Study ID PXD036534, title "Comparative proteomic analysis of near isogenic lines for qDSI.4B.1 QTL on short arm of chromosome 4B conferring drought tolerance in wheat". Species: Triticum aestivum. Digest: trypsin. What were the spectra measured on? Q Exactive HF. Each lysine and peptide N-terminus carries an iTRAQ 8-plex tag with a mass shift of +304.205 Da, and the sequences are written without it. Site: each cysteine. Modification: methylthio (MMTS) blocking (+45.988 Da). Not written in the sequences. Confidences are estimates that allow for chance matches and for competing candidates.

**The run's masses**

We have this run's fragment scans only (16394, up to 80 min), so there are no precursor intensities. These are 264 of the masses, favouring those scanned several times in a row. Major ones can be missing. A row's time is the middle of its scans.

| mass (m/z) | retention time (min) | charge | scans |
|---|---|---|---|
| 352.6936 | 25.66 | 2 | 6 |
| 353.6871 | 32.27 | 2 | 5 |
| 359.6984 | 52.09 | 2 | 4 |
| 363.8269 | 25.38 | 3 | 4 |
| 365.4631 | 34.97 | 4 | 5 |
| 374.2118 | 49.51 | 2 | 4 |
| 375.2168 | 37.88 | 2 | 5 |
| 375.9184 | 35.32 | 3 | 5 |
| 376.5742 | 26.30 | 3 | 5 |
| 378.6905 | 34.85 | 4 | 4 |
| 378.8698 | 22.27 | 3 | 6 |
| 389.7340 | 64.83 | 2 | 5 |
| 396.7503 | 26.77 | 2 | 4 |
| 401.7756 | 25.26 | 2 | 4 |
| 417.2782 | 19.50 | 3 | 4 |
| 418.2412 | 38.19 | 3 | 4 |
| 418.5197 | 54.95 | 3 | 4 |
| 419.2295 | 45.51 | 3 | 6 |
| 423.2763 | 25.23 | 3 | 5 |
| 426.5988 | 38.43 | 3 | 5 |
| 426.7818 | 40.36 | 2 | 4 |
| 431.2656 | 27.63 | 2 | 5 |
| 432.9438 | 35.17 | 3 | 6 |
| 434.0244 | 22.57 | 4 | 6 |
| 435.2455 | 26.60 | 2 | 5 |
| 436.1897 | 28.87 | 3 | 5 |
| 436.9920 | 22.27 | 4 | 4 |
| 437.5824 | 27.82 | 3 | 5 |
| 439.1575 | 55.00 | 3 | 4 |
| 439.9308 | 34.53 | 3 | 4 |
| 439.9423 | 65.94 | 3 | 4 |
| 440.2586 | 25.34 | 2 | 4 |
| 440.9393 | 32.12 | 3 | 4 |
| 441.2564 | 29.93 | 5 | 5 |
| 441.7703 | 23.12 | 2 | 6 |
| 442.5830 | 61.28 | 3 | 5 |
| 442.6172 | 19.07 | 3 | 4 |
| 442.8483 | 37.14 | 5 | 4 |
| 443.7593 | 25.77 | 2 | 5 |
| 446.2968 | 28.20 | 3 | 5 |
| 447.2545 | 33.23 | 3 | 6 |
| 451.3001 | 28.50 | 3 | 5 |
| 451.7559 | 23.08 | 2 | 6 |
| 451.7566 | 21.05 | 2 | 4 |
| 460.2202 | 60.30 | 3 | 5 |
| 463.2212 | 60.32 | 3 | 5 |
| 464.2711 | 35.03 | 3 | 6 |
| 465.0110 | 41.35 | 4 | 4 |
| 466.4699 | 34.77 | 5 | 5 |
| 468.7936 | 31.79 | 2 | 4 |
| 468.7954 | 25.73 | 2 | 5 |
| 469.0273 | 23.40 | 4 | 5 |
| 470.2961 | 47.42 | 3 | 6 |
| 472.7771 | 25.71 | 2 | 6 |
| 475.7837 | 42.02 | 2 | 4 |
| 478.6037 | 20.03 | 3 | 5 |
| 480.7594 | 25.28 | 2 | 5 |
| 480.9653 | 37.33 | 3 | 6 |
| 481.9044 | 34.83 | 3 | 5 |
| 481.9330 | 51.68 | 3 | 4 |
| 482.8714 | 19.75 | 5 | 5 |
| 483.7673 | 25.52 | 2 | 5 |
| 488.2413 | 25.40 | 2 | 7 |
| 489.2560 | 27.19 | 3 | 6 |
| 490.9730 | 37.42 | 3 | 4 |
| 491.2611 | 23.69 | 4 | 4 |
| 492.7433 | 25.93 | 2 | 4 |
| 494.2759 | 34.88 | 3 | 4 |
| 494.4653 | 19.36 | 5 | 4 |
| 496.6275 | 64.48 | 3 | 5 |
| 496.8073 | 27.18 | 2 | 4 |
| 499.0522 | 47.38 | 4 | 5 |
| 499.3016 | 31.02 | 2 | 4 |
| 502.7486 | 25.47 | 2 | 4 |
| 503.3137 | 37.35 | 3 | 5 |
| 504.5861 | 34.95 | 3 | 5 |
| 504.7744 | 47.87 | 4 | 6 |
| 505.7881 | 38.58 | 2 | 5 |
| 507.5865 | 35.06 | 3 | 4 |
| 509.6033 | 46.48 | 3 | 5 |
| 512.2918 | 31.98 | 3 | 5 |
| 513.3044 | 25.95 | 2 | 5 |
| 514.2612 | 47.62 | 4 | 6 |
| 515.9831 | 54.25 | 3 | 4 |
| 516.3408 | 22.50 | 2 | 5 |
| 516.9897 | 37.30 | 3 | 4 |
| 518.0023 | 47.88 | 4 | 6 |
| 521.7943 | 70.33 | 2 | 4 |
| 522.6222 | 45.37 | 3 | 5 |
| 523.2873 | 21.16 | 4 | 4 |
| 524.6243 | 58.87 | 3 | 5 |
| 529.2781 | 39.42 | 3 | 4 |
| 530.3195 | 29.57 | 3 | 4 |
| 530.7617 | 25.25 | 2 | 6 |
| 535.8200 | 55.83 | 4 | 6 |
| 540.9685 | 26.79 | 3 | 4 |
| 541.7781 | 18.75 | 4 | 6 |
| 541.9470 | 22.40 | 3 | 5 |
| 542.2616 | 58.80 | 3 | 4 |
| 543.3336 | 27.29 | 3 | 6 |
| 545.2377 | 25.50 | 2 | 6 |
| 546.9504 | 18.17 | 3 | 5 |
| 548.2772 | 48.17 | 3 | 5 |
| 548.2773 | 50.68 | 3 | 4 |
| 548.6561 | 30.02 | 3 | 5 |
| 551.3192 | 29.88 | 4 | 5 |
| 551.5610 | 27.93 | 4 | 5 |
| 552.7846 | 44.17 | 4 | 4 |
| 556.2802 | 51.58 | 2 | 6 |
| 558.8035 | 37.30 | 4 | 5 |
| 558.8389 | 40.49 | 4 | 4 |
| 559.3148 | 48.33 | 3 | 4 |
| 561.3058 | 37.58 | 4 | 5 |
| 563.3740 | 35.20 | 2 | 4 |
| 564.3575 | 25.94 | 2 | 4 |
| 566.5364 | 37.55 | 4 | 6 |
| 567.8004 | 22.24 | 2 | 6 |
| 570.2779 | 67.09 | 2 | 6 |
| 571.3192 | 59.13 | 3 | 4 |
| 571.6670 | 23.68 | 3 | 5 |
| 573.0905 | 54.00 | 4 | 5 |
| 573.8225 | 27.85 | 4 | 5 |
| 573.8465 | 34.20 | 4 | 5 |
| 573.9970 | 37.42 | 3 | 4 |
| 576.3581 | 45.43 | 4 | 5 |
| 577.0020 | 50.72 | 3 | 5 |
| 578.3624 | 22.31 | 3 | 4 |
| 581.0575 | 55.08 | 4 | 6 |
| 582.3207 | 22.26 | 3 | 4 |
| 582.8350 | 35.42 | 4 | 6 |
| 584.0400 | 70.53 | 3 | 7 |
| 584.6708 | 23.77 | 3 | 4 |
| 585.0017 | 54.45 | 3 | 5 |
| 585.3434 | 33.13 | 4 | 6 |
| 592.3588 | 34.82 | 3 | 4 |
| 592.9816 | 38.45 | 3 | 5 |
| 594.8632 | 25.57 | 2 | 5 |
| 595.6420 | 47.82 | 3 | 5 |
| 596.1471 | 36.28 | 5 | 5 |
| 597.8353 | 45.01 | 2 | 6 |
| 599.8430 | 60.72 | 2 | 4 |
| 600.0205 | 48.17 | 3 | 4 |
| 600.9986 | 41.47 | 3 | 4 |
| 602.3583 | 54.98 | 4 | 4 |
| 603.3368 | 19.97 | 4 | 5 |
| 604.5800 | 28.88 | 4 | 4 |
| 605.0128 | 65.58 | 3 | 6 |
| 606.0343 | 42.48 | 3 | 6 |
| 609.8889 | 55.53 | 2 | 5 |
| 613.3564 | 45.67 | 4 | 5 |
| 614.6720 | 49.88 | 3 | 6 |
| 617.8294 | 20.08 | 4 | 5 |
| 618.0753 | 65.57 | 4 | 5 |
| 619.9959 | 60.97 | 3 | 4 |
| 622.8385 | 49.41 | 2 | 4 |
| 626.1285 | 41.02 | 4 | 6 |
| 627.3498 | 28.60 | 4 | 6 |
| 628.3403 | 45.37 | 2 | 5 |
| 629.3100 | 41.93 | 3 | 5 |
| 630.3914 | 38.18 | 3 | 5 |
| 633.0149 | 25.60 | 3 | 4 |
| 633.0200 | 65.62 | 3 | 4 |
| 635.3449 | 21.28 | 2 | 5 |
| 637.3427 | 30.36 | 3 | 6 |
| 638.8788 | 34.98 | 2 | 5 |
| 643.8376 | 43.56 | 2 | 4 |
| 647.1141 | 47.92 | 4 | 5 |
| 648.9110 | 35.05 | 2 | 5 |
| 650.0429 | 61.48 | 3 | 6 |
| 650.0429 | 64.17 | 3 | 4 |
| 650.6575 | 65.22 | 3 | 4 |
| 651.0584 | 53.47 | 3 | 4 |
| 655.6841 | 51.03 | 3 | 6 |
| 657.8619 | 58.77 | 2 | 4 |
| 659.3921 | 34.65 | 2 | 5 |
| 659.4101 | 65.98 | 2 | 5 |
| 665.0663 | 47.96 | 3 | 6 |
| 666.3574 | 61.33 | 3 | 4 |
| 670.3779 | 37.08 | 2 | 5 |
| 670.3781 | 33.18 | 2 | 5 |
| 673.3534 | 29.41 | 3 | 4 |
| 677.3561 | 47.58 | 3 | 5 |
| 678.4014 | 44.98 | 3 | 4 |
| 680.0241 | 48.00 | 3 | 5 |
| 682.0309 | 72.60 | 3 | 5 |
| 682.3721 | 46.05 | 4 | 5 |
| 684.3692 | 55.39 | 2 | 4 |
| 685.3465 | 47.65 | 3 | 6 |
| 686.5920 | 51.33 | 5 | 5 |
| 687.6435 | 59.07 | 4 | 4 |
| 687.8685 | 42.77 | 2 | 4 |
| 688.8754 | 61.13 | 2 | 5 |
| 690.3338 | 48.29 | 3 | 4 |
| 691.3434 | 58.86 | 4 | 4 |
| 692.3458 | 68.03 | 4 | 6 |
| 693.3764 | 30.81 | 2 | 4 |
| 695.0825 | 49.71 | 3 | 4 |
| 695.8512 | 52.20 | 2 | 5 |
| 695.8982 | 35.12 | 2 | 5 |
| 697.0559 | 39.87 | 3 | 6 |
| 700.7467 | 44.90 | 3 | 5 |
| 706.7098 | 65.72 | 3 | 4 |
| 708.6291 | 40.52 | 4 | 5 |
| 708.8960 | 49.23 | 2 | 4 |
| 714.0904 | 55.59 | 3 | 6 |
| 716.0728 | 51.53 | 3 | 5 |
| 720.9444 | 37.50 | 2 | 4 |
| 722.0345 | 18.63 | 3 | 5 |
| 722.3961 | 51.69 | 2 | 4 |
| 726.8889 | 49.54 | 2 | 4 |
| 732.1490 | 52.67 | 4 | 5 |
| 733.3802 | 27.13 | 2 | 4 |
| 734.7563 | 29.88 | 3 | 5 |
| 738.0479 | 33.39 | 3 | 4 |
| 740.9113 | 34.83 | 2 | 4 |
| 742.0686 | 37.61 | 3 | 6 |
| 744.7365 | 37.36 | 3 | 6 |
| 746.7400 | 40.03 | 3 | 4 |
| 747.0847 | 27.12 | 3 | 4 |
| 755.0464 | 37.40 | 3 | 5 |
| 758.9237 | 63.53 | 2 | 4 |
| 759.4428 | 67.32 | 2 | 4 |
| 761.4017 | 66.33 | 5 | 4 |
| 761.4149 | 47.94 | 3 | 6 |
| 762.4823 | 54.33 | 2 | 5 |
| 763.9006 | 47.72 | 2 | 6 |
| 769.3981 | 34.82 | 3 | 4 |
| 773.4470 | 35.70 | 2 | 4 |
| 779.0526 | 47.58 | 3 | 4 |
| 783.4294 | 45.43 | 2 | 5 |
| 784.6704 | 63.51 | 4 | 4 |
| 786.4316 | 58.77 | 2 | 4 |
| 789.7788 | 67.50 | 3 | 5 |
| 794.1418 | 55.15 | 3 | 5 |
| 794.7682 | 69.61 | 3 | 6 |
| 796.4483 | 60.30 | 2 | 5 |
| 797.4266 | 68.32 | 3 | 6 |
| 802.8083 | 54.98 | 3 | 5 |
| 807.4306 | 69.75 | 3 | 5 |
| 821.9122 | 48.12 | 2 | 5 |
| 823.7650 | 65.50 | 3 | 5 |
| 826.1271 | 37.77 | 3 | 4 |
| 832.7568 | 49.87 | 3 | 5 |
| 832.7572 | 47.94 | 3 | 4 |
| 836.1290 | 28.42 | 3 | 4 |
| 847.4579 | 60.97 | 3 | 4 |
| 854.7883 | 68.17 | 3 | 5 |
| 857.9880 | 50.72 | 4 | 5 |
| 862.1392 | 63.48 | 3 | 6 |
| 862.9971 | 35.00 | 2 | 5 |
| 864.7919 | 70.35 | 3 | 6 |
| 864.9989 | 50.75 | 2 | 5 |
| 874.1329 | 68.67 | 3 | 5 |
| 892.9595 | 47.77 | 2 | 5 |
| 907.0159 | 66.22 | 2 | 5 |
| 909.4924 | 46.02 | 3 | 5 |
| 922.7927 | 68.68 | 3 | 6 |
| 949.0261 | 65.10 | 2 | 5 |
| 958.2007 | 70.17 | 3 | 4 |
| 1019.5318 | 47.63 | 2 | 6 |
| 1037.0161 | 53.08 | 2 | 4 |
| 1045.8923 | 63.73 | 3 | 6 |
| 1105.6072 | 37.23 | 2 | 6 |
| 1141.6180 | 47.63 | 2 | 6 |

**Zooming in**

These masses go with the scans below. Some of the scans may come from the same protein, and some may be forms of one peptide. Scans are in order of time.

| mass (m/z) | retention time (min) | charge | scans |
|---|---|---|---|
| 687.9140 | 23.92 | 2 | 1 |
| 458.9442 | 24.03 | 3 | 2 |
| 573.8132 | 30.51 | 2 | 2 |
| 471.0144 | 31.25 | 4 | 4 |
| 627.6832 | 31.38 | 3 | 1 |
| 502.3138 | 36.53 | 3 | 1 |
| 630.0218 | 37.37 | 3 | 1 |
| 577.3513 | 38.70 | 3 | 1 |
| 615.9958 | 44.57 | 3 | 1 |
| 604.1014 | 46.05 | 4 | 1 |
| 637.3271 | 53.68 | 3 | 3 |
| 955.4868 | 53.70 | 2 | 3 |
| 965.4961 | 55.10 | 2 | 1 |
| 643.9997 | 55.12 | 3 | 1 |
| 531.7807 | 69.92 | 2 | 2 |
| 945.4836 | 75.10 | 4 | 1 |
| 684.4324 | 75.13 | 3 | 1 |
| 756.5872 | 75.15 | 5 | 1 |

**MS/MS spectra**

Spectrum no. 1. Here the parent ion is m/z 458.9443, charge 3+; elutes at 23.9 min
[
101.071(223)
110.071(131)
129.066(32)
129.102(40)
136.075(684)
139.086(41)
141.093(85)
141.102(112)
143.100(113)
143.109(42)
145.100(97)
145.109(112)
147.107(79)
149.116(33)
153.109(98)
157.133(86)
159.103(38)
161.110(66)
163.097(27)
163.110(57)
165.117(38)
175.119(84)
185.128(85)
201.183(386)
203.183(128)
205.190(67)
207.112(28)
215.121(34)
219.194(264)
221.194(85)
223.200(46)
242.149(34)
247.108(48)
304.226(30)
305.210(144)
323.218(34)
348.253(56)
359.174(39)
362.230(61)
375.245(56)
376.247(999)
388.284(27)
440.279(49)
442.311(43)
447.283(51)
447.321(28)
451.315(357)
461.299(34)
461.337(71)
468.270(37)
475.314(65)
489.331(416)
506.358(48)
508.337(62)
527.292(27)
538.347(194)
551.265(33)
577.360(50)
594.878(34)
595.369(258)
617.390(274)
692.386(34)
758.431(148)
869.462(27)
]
Matched peaks: 451.315 (y1); 538.347 (y2); 595.369 (y3); 758.431 (y4); 376.247 (b1); 489.331 (b2); 617.390 (b3); 577.360 (y3-H2O); 869.462 (y5-NH3); 348.253 (a1); 461.337 (a2); 242.149 (int IQ); 101.071 (immonium Q); 136.075 (immonium Y); 305.210 (tag ion)
Suggested sequence: AIQYGSK - almost certain, 99%
From: Putative PEX11-1 protein (LOC123093824, A0A9R1KEQ9)

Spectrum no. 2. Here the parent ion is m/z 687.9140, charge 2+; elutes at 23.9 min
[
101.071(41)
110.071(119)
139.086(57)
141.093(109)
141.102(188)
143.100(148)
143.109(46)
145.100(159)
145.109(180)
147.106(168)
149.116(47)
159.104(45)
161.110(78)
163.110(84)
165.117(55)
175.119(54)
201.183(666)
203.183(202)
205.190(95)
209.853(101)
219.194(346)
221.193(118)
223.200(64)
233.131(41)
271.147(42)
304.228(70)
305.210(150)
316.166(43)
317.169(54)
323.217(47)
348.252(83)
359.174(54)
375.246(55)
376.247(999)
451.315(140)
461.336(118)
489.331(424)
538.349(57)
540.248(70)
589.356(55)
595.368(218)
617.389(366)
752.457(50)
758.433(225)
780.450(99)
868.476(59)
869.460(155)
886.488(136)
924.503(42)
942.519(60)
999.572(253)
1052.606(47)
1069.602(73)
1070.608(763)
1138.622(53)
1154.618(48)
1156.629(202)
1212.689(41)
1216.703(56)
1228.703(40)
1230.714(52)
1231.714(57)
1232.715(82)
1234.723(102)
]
Same neutral mass as scan 1, in a different charge state and at about the same time. Recurring here: that scan's b1, b2, b3, y1, y2, y3 and y4.
Matched peaks: 451.315 (y1); 538.349 (y2); 595.368 (y3); 758.433 (y4); 886.488 (y5); 999.572 (y6); 376.247 (b1); 489.331 (b2); 617.389 (b3); 780.450 (b4); 924.503 (b6); 868.476 (y5-H2O); 869.460 (y5-NH3); 348.252 (a1); 461.336 (a2); 752.457 (a4); 101.071 (immonium Q); 305.210 (tag ion)
Suggested sequence: AIQYGSK - almost certain, 99%
From: Putative PEX11-1 protein (LOC123093824, A0A9R1KEQ9)

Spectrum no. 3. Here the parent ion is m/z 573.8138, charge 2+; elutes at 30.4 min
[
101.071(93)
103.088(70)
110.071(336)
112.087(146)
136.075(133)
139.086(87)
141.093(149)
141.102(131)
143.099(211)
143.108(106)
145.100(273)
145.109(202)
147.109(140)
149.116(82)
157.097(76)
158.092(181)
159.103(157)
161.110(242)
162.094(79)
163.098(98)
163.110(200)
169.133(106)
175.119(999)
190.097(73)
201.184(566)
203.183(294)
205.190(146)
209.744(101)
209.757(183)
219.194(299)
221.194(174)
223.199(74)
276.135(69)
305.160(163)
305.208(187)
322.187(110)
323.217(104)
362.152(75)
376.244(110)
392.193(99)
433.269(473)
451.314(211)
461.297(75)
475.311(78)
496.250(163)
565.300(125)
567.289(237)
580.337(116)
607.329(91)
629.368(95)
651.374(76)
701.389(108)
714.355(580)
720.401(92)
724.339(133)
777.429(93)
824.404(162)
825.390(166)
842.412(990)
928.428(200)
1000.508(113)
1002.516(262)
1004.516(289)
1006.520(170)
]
Matched peaks: 175.119 (y1); 322.187 (y2); 496.250 (y4); 567.289 (y5); 714.355 (y6); 433.269 (b1); 580.337 (b2); 651.374 (b3); 158.092 (y1-NH3); 305.160 (y2-NH3); 392.193 (y3-NH3); 720.401 (b4-H2O); 565.300 (precursor-NH3++); 101.071 (immonium Q); 112.087 (immonium R-NH3)
Suggested sequence: QFASSFR - almost certain, 98%
From: RRM domain-containing protein (CFC21_109206, A0A9R1MK49)

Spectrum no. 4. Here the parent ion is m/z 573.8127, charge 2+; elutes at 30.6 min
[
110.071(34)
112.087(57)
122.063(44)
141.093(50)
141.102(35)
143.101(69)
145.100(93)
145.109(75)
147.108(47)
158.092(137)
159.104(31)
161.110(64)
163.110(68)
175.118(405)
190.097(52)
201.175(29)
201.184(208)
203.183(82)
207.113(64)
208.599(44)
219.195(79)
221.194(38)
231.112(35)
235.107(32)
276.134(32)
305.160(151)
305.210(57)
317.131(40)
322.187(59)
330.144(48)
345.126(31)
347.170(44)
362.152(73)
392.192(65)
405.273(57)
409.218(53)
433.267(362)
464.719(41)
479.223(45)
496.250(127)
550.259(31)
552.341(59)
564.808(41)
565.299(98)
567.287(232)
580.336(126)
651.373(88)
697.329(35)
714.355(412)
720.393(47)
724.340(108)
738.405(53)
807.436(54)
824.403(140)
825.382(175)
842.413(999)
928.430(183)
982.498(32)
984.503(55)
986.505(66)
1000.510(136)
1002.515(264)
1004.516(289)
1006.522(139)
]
Same precursor as scan 3 and at about the same time. Recurring here: that scan's b1, b2, b3, y1, y2, y4, y5 and y6.
Matched peaks: 175.118 (y1); 322.187 (y2); 409.218 (y3); 496.250 (y4); 567.287 (y5); 714.355 (y6); 433.267 (b1); 580.336 (b2); 651.373 (b3); 738.405 (b4); 158.092 (y1-NH3); 305.160 (y2-NH3); 392.192 (y3-NH3); 479.223 (y4-NH3); 550.259 (y5-NH3); 697.329 (y6-NH3); 720.393 (b4-H2O); 405.273 (a1); 552.341 (a2); 564.808 (precursor-H2O++); 565.299 (precursor-NH3++); 112.087 (immonium R-NH3); 305.210 (tag ion)
Suggested sequence: QFASSFR - almost certain, 99%
From: RRM domain-containing protein (CFC21_109206, A0A9R1MK49)

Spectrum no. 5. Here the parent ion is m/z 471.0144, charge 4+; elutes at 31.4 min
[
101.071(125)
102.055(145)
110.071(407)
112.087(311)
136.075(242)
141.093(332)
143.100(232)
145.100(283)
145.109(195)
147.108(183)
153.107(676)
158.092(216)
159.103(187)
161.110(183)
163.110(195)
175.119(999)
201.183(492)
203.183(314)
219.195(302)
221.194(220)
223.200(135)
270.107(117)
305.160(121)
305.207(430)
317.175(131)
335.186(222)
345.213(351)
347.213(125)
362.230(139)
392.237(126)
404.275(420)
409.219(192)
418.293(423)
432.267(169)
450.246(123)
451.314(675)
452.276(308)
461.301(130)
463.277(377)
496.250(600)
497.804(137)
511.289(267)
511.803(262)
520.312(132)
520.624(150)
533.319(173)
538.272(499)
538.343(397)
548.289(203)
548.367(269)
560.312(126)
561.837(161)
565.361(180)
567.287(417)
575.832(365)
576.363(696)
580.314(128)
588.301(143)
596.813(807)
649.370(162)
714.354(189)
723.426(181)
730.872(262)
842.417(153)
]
Relative to scan 3, the neutral mass is about 734.42 Da heavier. Recurring here: that scan's y1, y4, y5 and y6.
Matched peaks: 175.119 (y1); 409.219 (y3); 496.250 (y4); 567.287 (y5); 714.354 (y6); 842.417 (y7); 548.289 (y9++); 596.813 (y10++); 450.246 (y11+++); 404.275 (b1); 533.319 (b2); 345.213 (b3++); 520.312 (b6++); 347.213 (b6+++); 520.624 (b11+++); 158.092 (y1-NH3); 305.160 (y2-NH3); 588.301 (y10-NH3++); 730.872 (y12-NH3++); 511.803 (b6-NH3++); 575.832 (b7-NH3++); 649.370 (b8-NH3++); 101.071 (immonium Q); 102.055 (immonium E); 112.087 (immonium R-NH3)
Suggested sequence: VERPPRQFASSFR - almost certain, 99%
From: RRM domain-containing protein (CFC21_109206, A0A9R1MK49)

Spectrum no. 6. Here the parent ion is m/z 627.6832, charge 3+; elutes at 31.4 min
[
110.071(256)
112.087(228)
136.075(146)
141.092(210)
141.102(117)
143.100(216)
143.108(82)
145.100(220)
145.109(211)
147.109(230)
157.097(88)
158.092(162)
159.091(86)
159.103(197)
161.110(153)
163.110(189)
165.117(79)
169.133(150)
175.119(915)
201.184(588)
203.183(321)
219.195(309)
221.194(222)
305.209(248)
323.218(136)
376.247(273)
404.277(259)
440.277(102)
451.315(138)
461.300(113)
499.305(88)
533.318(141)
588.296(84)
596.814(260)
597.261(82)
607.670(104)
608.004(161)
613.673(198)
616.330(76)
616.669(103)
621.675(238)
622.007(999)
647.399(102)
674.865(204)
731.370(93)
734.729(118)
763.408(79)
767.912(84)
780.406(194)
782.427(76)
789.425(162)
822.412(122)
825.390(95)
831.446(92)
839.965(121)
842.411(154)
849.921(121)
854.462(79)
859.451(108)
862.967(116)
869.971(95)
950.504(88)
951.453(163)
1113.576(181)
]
Same neutral mass as scan 5, at another charge and at about the same time. Recurring here: that scan's b1, b2, y1, y7 and y10++.
Matched peaks: 175.119 (y1); 842.411 (y7); 596.814 (y10++); 674.865 (y11++); 404.277 (b1); 533.318 (b2); 158.092 (y1-NH3); 825.390 (y7-NH3); 588.296 (y10-NH3++); 621.675 (precursor-H2O+++); 622.007 (precursor-NH3+++); 112.087 (immonium R-NH3); 305.209 (tag ion)
Suggested sequence: VERPPRQFASSFR - highly likely, 90%
From: RRM domain-containing protein (CFC21_109206, A0A9R1MK49)

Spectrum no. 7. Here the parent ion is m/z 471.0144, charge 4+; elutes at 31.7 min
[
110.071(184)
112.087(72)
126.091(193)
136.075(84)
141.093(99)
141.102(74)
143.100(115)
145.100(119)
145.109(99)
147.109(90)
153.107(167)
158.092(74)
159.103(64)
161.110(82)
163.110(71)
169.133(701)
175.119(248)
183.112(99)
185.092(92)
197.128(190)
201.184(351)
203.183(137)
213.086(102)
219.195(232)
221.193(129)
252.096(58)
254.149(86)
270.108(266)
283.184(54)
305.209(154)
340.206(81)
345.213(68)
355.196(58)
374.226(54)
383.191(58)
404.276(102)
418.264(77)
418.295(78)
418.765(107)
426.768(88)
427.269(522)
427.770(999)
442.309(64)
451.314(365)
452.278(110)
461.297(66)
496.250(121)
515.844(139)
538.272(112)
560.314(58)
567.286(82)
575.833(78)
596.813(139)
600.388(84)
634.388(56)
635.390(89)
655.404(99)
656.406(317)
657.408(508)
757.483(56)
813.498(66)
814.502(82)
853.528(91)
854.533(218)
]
Same precursor as scan 5 and at about the same time. Shared peaks include that scan's b1, b3++, y1, y4, y5 and y10++.
Matched peaks: 175.119 (y1); 496.250 (y4); 567.286 (y5); 596.813 (y10++); 404.276 (b1); 345.213 (b3++); 158.092 (y1-NH3); 575.833 (b7-NH3++); 112.087 (immonium R-NH3); 305.209 (tag ion)
Suggested sequence: VERPPRQFASSFR - highly likely, 90%
From: RRM domain-containing protein (CFC21_109206, A0A9R1MK49)

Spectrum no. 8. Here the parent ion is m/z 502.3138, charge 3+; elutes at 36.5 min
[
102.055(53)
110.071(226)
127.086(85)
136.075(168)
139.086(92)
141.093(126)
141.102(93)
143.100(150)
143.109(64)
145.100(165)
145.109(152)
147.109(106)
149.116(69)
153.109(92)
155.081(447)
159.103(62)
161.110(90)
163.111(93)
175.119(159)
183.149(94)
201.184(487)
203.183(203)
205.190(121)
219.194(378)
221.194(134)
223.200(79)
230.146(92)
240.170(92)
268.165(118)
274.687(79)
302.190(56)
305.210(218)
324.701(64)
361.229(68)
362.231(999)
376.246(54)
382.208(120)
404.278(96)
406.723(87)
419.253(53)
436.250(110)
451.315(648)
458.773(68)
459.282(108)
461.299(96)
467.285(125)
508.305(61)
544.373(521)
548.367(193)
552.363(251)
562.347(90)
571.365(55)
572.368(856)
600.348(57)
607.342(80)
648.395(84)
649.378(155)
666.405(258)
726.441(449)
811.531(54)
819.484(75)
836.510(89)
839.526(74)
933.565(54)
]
Matched peaks: 451.315 (y1); 552.363 (y2); 666.405 (y3); 836.510 (y5); 933.565 (y6); 467.285 (y6++); 362.231 (b1); 459.282 (b2); 572.368 (b3); 726.441 (b5); 839.526 (b6); 648.395 (y3-H2O); 649.378 (y3-NH3); 324.701 (y3-H2O++); 819.484 (y5-NH3); 458.773 (y6-NH3++); 544.373 (a3); 811.531 (a6); 127.086 (int PG-CO); 155.081 (int PG); 268.165 (int LPG); 382.208 (int PGLN); 305.210 (tag ion)
Suggested sequence: GPLPGLNTK - almost certain, 99%
From: lactoylglutathione lyase (CFC21_110008, A0A9R1MMJ6)

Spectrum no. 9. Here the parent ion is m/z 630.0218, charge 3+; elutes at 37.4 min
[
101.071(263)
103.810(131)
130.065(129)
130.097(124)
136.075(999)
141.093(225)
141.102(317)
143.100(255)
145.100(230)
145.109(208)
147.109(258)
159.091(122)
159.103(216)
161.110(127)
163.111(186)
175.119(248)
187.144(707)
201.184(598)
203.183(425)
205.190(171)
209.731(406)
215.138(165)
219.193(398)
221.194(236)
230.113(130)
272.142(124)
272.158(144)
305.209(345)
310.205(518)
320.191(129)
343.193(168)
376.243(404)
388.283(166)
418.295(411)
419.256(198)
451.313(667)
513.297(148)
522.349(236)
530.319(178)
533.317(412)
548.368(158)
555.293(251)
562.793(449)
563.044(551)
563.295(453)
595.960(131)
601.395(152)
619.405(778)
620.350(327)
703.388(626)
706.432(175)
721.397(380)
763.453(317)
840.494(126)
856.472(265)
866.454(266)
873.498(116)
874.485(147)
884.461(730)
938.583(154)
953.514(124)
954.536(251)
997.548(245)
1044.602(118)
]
Matched peaks: 451.313 (y1); 522.349 (y2); 619.405 (y3); 310.205 (y3++); 706.432 (y4); 763.453 (y5); 418.295 (b1); 533.317 (b2); 620.350 (b3); 721.397 (b4); 884.461 (b5); 997.548 (b6); 601.395 (y3-H2O); 873.498 (y6-H2O); 874.485 (y6-NH3); 703.388 (b4-H2O); 866.454 (b5-H2O); 101.071 (immonium Q); 136.075 (immonium Y); 305.209 (tag ion)
Suggested sequence: IDSTYIQGSPAK - almost certain, 99%
From: peptidylprolyl isomerase (CAMPLR22A2D_LOCUS2335, A0A7H4LGI7)

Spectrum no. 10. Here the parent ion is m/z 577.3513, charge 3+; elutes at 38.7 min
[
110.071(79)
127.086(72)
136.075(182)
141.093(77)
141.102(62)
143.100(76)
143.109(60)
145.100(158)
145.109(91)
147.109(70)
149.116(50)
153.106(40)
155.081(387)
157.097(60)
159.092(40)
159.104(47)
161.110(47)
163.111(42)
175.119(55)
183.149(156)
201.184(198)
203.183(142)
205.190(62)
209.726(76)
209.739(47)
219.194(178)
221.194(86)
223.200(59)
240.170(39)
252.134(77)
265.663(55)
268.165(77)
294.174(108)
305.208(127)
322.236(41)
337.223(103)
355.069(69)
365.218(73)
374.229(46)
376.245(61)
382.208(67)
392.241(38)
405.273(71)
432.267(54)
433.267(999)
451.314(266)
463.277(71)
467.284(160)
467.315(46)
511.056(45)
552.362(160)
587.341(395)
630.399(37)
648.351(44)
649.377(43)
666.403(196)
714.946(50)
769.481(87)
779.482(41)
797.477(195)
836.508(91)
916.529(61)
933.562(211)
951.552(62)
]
Relative to scan 8, the neutral mass is about 225.11 Da heavier. The peaks in common include scan 8's y1, y2, y3, y5, y6 and y6++. Moved by the same mass: scan 8's b1 to 587.341 (b3 here), b3 to 797.477 (b5 here), b5 to 951.552 (b7 here).
Matched peaks: 451.314 (y1); 552.362 (y2); 666.403 (y3); 779.482 (y4); 836.508 (y5); 933.562 (y6); 467.284 (y6++); 433.267 (b1); 587.341 (b3); 797.477 (b5); 951.552 (b7); 649.377 (y3-NH3); 916.529 (y6-NH3); 405.273 (a1); 769.481 (a5); 127.086 (int PG-CO); 155.081 (int PG); 252.134 (int PGP); 268.165 (int GPL); 365.218 (int PGPL); 382.208 (int PGLN); 305.208 (tag ion)
Suggested sequence: QPGPLPGLNTK - almost certain, 99%
From: lactoylglutathione lyase (CFC21_110008, A0A9R1MMJ6)

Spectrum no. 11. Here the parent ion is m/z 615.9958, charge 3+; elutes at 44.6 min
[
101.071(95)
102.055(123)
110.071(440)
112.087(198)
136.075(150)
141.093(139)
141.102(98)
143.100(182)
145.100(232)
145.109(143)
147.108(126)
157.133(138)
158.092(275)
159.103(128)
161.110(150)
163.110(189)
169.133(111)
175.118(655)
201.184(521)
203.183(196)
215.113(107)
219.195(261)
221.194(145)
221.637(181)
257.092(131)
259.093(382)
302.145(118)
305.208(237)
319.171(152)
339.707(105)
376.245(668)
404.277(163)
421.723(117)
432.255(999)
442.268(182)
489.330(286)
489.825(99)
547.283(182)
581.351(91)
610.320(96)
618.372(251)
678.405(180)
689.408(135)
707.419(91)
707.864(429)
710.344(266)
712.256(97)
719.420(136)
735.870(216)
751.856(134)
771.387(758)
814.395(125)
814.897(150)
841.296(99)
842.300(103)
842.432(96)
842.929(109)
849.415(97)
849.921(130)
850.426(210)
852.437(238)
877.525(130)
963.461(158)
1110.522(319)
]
Matched peaks: 175.118 (y1); 319.171 (y3); 432.255 (y4); 547.283 (y5); 710.344 (y6); 735.870 (y12++); 376.245 (b1); 489.330 (b2); 618.372 (b3); 719.420 (b4); 707.864 (b9++); 158.092 (y1-NH3); 215.113 (y2-NH3); 302.145 (y3-NH3); 849.415 (y7-NH3); 963.461 (y8-NH3); 1110.522 (y9-NH3); 610.320 (precursor-NH3+++); 102.055 (immonium E); 112.087 (immonium R-NH3); 136.075 (immonium Y)
Suggested sequence: AIETFNRYDISGR - almost certain, 99%
From: RRM domain-containing protein (CFC21_109206, A0A9R1MK49)

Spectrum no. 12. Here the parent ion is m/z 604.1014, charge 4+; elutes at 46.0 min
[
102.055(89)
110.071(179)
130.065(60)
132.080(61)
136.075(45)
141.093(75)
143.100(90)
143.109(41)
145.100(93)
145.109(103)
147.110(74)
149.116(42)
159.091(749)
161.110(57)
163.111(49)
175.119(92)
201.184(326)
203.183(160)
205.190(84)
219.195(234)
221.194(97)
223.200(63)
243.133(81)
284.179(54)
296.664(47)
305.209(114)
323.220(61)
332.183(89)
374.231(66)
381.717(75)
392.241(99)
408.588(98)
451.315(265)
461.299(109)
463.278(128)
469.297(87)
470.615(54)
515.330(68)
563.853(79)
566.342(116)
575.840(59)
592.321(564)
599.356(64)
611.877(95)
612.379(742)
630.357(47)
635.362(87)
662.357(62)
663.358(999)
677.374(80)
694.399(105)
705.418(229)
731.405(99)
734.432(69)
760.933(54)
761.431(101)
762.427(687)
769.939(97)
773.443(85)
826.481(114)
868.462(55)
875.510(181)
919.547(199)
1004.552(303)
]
Matched peaks: 451.315 (y1); 566.342 (y2); 694.399 (y3); 563.853 (y4++); 612.379 (y5++); 408.588 (y5+++); 705.418 (y6++); 470.615 (y6+++); 769.939 (y7++); 826.481 (y8++); 392.241 (b1); 463.278 (b2); 592.321 (b3); 663.358 (b4); 762.427 (b5); 875.510 (b6); 1004.552 (b7); 677.374 (y3-NH3); 760.933 (y7-H2O++); 761.431 (y7-NH3++); 635.362 (a4); 734.432 (a5); 243.133 (int LE); 773.443 (int PKQD); 102.055 (immonium E); 159.091 (immonium W); 305.209 (tag ion)
Suggested sequence: SAEAVLEWPKQDK - almost certain, 99%
From: lactoylglutathione lyase (CFC21_110008, A0A9R1MMJ6)

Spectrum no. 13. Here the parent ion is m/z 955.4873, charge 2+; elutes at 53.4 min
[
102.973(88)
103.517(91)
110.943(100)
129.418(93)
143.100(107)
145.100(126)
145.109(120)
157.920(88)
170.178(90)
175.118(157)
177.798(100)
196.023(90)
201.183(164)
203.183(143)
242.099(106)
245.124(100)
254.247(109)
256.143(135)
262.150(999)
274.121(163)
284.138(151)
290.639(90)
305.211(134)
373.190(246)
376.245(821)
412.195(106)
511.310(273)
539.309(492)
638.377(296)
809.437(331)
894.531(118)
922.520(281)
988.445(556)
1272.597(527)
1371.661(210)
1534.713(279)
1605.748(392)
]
Matched peaks: 175.118 (y1); 262.150 (y2); 988.445 (y8); 1272.597 (y11); 1371.661 (y12); 1534.713 (y13); 376.245 (b1); 539.309 (b2); 638.377 (b3); 809.437 (b5); 922.520 (b6); 245.124 (y2-NH3); 511.310 (a2); 894.531 (a6); 256.143 (int PW-CO); 284.138 (int PW); 412.195 (int PWQ); 305.211 (tag ion)
Suggested sequence: AYVGNLPWQAEDSR - almost certain, 99%
From: RRM domain-containing protein (CFC21_109206, A0A9R1MK49)

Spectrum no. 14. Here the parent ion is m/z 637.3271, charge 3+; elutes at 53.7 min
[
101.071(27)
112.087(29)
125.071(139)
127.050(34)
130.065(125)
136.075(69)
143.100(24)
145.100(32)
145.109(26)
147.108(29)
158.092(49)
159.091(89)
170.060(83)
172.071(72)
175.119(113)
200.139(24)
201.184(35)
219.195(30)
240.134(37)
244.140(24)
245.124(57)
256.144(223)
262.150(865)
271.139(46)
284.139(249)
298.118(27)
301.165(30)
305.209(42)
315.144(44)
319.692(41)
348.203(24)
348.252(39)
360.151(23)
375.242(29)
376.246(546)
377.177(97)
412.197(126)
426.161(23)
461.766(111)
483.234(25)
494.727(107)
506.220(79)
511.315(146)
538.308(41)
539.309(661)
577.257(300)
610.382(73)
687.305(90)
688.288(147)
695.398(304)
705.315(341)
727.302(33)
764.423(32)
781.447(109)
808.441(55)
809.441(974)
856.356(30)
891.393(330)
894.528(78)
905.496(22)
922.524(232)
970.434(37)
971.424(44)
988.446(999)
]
The same neutral mass as scan 13, in a different charge state and at about the same time. Recurring here: scan 13's b1, b2, b5, b6, y1, y2 and y8.
Matched peaks: 175.119 (y1); 262.150 (y2); 377.177 (y3); 506.220 (y4); 577.257 (y5); 705.315 (y6); 891.393 (y7); 988.446 (y8); 494.727 (y8++); 376.246 (b1); 539.309 (b2); 695.398 (b4); 809.441 (b5); 922.524 (b6); 158.092 (y1-NH3); 244.140 (y2-H2O); 245.124 (y2-NH3); 360.151 (y3-NH3); 687.305 (y6-H2O); 688.288 (y6-NH3); 970.434 (y8-H2O); 971.424 (y8-NH3); 905.496 (b6-NH3); 348.252 (a1); 511.315 (a2); 610.382 (a3); 781.447 (a5); 894.528 (a6); 172.071 (int GN); 256.144 (int PW-CO); 271.139 (int VGN); 284.139 (int PW); 315.144 (int WQ); 412.197 (int PWQ); 483.234 (int PWQA); 727.302 (int PWQAED); 101.071 (immonium Q); 112.087 (immonium R-NH3); 136.075 (immonium Y); 159.091 (immonium W)
Suggested sequence: AYVGNLPWQAEDSR - almost certain, 99%
From: RRM domain-containing protein (CFC21_109206, A0A9R1MK49)

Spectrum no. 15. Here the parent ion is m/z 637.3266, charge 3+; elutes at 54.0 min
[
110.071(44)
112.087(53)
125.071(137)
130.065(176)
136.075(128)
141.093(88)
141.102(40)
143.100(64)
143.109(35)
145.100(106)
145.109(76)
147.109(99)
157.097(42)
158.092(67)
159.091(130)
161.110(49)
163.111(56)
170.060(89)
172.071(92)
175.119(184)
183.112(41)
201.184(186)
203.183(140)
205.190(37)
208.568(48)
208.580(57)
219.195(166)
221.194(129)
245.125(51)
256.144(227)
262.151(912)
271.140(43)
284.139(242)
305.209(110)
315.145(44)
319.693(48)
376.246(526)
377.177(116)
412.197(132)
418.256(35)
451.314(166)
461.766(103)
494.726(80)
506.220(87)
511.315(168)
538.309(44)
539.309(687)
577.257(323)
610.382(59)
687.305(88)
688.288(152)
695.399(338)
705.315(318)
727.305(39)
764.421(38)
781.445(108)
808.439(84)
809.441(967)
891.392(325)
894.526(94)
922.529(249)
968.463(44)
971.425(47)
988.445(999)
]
Same precursor as scan 14 and at about the same time. Shared peaks include that scan's y2, y3, y4, y5, y6, y7, y8 and y8++.
Matched peaks: 175.119 (y1); 262.151 (y2); 377.177 (y3); 506.220 (y4); 577.257 (y5); 705.315 (y6); 891.392 (y7); 988.445 (y8); 494.726 (y8++); 376.246 (b1); 539.309 (b2); 695.399 (b4); 809.441 (b5); 922.529 (b6); 158.092 (y1-NH3); 245.125 (y2-NH3); 687.305 (y6-H2O); 688.288 (y6-NH3); 971.425 (y8-NH3); 511.315 (a2); 610.382 (a3); 781.445 (a5); 157.097 (int VG); 172.071 (int GN); 256.144 (int PW-CO); 271.140 (int VGN); 284.139 (int PW); 315.145 (int WQ); 412.197 (int PWQ); 727.305 (int PWQAED); 112.087 (immonium R-NH3); 136.075 (immonium Y); 159.091 (immonium W)
Suggested sequence: AYVGNLPWQAEDSR - almost certain, 99%
From: RRM domain-containing protein (CFC21_109206, A0A9R1MK49)

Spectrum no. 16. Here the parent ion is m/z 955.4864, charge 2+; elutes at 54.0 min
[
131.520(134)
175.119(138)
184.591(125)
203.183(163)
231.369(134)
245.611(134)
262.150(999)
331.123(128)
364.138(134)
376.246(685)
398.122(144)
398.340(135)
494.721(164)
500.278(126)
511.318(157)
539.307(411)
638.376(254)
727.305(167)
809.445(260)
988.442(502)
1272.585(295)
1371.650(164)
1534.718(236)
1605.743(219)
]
Same neutral mass as scan 15, in a different charge state and at about the same time. Shared peaks include scan 15's b1, b2, b5, y1, y2, y8 and y8++.
Matched peaks: 175.119 (y1); 262.150 (y2); 988.442 (y8); 494.721 (y8++); 1272.585 (y11); 1371.650 (y12); 1534.718 (y13); 376.246 (b1); 539.307 (b2); 638.376 (b3); 809.445 (b5); 511.318 (a2)
Suggested sequence: AYVGNLPWQAEDSR - almost certain, 99%
From: RRM domain-containing protein (CFC21_109206, A0A9R1MK49)

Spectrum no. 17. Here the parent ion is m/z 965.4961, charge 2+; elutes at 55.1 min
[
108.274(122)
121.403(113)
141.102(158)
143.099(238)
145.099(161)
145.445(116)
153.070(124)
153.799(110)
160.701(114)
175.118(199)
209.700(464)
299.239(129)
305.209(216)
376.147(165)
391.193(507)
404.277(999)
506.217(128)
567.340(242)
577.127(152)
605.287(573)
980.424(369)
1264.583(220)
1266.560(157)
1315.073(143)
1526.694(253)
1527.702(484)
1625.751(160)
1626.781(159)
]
Matched peaks: 175.118 (y1); 391.193 (y3); 506.217 (y4); 605.287 (y5); 980.424 (y8); 1264.583 (y11); 1526.694 (y13); 404.277 (b1); 567.340 (b2); 376.147 (int PYD); 305.209 (tag ion)
Suggested sequence: VYVGNLPYDVDSER - almost certain, 99%
From: RRM domain-containing protein (CFC21_109206, A0A9R1MK49)

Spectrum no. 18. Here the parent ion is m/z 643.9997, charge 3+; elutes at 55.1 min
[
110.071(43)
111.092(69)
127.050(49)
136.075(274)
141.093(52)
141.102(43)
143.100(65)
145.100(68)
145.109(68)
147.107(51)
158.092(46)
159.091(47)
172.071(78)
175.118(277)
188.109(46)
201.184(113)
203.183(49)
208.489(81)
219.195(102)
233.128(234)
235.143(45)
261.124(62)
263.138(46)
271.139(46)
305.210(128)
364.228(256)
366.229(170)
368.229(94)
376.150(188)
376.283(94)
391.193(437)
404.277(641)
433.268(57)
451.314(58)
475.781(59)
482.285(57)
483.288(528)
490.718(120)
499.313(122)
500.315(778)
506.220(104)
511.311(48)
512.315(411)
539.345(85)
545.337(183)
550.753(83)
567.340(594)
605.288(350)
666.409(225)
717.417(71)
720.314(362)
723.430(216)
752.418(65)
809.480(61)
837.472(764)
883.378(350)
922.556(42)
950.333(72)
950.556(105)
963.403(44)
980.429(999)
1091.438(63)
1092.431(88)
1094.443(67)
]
Same neutral mass as scan 17, at another charge and at about the same time. Shared peaks include that scan's b1, b2, y1, y3, y4, y5 and y8.
Matched peaks: 175.118 (y1); 391.193 (y3); 506.220 (y4); 605.288 (y5); 720.314 (y6); 883.378 (y7); 980.429 (y8); 490.718 (y8++); 404.277 (b1); 567.340 (b2); 666.409 (b3); 723.430 (b4); 837.472 (b5); 950.556 (b6); 158.092 (y1-NH3); 963.403 (y8-NH3); 376.283 (a1); 539.345 (a2); 809.480 (a5); 172.071 (int GN); 233.128 (int PY-CO); 235.143 (int YV-CO); 261.124 (int PY); 263.138 (int YV); 271.139 (int VGN); 376.150 (int PYD); 136.075 (immonium Y); 305.210 (tag ion)
Suggested sequence: VYVGNLPYDVDSER - almost certain, 99%
From: RRM domain-containing protein (CFC21_109206, A0A9R1MK49)

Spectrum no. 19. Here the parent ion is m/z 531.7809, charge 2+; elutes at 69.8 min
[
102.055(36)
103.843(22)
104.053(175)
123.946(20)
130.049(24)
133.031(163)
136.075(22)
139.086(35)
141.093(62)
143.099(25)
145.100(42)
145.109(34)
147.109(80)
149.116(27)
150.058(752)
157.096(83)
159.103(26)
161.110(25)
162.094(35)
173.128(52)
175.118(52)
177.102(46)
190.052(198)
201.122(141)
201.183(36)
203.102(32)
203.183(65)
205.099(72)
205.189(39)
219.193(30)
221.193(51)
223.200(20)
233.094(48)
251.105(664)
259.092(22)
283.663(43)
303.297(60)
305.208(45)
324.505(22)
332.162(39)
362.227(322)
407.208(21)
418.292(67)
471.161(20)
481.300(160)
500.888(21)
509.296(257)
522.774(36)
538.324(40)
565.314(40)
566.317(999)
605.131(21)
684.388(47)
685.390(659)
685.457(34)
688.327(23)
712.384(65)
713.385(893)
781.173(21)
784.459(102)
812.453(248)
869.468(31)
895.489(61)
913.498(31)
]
Matched peaks: 150.058 (y1); 251.105 (y2); 362.227 (b1); 509.296 (b2); 566.317 (b3); 713.385 (b4); 812.453 (b5); 913.498 (b6); 233.094 (y2-H2O); 332.162 (y3-H2O); 895.489 (b6-H2O); 481.300 (a2); 538.324 (a3); 685.390 (a4); 784.459 (a5); 522.774 (precursor-H2O++); 173.128 (int VT-CO); 201.122 (int VT); 104.053 (immonium M); 305.208 (tag ion)
Suggested sequence: GFGFVTM - almost certain, 99%
From: RRM domain-containing protein (CFC21_109206, A0A9R1MK49)

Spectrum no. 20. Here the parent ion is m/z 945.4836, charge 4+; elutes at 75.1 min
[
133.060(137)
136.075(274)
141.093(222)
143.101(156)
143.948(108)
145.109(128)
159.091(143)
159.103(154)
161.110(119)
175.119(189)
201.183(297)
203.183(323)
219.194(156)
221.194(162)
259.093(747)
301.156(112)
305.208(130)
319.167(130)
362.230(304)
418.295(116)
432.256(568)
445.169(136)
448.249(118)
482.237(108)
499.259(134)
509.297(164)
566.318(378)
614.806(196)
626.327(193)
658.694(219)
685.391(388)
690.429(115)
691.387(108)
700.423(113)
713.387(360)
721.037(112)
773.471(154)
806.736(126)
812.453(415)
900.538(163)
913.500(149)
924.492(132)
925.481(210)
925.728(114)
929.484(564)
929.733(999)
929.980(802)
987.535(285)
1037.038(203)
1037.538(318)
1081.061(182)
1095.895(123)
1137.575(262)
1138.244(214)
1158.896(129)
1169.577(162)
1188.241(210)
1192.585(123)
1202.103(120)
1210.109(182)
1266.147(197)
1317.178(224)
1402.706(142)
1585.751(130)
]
Relative to scan 11, the neutral mass is about 1932.94 Da heavier. Shared peaks include scan 11's y1, y3 and y4.
Matched peaks: 175.119 (y1); 319.167 (y3); 432.256 (y4); 614.806 (y10++); 987.535 (y14++); 658.694 (y14+++); 806.736 (y18+++); 1266.147 (y19++); 362.230 (b1); 509.297 (b2); 566.318 (b3); 713.387 (b4); 812.453 (b5); 913.500 (b6); 301.156 (y3-H2O); 482.237 (y8-NH3++); 685.391 (a4); 929.484 (precursor-CH4SO++++); 136.075 (immonium Y); 305.208 (tag ion); 929.733 (precursor-CH4SO++++ isotope); 929.980 (precursor-CH4SO++++ 2nd isotope)
Suggested sequence: GFGFVTM[+15.9949]STIEEADKAIETFNRYDISGR - highly likely, 90%
From: RRM domain-containing protein (CFC21_109206, A0A9R1MK49)

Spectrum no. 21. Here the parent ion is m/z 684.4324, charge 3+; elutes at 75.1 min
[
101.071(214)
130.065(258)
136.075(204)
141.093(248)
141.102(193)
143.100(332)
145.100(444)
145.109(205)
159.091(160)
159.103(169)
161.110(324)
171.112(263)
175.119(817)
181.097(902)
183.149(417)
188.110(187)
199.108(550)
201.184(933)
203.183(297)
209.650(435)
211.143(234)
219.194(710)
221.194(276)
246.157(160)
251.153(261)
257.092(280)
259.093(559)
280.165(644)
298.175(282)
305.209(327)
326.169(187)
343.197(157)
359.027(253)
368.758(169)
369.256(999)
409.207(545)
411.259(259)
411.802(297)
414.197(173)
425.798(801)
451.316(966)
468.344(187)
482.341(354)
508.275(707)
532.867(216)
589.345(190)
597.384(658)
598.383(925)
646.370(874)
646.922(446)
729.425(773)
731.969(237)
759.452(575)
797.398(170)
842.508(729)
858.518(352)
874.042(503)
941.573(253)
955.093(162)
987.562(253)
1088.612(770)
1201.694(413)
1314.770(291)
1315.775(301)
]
Matched peaks: 175.119 (y1); 589.345 (y5); 646.370 (y6); 759.452 (y7); 858.518 (y8); 987.562 (y9); 1088.612 (y10); 1201.694 (y11); 1314.770 (y12); 369.256 (b1++); 425.798 (b2++); 482.341 (b3++); 532.867 (b4++); 597.384 (b5++); 646.922 (b6++); 731.969 (b8++); 874.042 (b11-NH3++); 305.209 (tag ion); 1315.775 (y12 isotope)
Suggested sequence: KLLTEVLGAVMLR - almost certain, 99%
From: EF-hand domain-containing protein (LOC123092756, A0A3B6IVB8)

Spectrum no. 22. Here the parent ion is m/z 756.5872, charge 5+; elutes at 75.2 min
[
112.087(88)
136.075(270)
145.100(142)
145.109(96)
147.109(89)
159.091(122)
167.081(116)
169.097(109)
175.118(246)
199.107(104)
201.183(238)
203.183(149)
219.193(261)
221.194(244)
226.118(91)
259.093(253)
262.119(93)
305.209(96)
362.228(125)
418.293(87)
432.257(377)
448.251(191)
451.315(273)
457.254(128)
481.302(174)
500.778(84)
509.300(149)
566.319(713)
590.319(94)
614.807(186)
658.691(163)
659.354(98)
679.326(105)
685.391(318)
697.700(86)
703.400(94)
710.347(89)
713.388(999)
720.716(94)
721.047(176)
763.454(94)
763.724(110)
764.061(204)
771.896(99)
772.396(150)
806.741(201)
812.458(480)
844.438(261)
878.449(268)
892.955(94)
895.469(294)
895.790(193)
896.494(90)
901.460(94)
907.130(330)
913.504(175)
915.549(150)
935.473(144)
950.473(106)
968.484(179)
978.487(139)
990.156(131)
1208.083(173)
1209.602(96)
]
The same neutral mass as scan 20, in a different charge state and at about the same time. Recurring here: that scan's b4, b5, b6, y1, y4, y10++, y14+++ and y18+++.
Matched peaks: 175.118 (y1); 432.257 (y4); 710.347 (y6); 614.807 (y10++); 679.326 (y11++); 658.691 (y14+++); 720.716 (y16+++); 763.724 (y17+++); 1209.602 (y18++); 806.741 (y18+++); 844.438 (y19+++); 907.130 (y21+++); 362.228 (b1); 509.300 (b2); 566.319 (b3); 713.388 (b4); 812.458 (b5); 913.504 (b6); 481.302 (a2); 685.391 (a4); 259.093 (int EE); 262.119 (int FN); 112.087 (immonium R-NH3); 136.075 (immonium Y); 305.209 (tag ion); 721.047 (y16+++ isotope); 764.061 (y17+++ isotope)
Suggested sequence: GFGFVTM[+15.9949]STIEEADKAIETFNRYDISGR - almost certain, 99%
From: RRM domain-containing protein (CFC21_109206, A0A9R1MK49)

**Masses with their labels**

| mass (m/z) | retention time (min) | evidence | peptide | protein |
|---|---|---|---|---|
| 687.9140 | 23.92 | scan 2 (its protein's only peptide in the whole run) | AIQYGSK | Putative PEX11-1 protein (A0A9R1KEQ9) (rests on one peptide) |
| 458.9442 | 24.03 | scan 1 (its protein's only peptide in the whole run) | AIQYGSK | Putative PEX11-1 protein (A0A9R1KEQ9) (rests on one peptide) |
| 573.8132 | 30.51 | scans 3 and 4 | QFASSFR | RRM domain-containing protein (A0A9R1MK49) |
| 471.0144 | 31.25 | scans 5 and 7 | VERPPRQFASSFR | RRM domain-containing protein (A0A9R1MK49) |
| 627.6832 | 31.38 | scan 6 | VERPPRQFASSFR | RRM domain-containing protein (A0A9R1MK49) |
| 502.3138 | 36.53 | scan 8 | GPLPGLNTK | lactoylglutathione lyase (A0A9R1MMJ6) |
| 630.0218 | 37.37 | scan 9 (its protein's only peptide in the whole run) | IDSTYIQGSPAK | peptidylprolyl isomerase (A0A7H4LGI7) (rests on one peptide) |
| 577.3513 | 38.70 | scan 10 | QPGPLPGLNTK | lactoylglutathione lyase (A0A9R1MMJ6) |
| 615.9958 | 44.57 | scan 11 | AIETFNRYDISGR | RRM domain-containing protein (A0A9R1MK49) |
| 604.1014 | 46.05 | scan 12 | SAEAVLEWPKQDK | lactoylglutathione lyase (A0A9R1MMJ6) |
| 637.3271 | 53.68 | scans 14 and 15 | AYVGNLPWQAEDSR | RRM domain-containing protein (A0A9R1MK49) |
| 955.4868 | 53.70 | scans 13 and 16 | AYVGNLPWQAEDSR | RRM domain-containing protein (A0A9R1MK49) |
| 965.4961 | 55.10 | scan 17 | VYVGNLPYDVDSER | RRM domain-containing protein (A0A9R1MK49) |
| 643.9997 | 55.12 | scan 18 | VYVGNLPYDVDSER | RRM domain-containing protein (A0A9R1MK49) |
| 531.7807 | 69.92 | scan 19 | GFGFVTM | RRM domain-containing protein (A0A9R1MK49) |
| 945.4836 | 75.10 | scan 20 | GFGFVTM[+15.9949]STIEEADKAIETFNRYDISGR | RRM domain-containing protein (A0A9R1MK49) |
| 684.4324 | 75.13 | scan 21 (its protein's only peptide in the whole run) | KLLTEVLGAVMLR | EF-hand domain-containing protein (A0A3B6IVB8) (rests on one peptide) |
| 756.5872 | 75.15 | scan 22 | GFGFVTM[+15.9949]STIEEADKAIETFNRYDISGR | RRM domain-containing protein (A0A9R1MK49) |

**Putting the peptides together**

- Scans 3, 4, 5, 6, 7, 11, 13, 14, 15, 16, 17, 18, 19, 20 and 22: 7 peptides of RRM domain-containing protein (CFC21_109206, A0A9R1MK49). These scans cover residues 107-120, 147-174 and 188-214 of its 283 residues.
- Scans 8, 10 and 12: 3 peptides of lactoylglutathione lyase (CFC21_110008, A0A9R1MMJ6). These scans cover residues 10-22 and 264-274 of its 299 residues.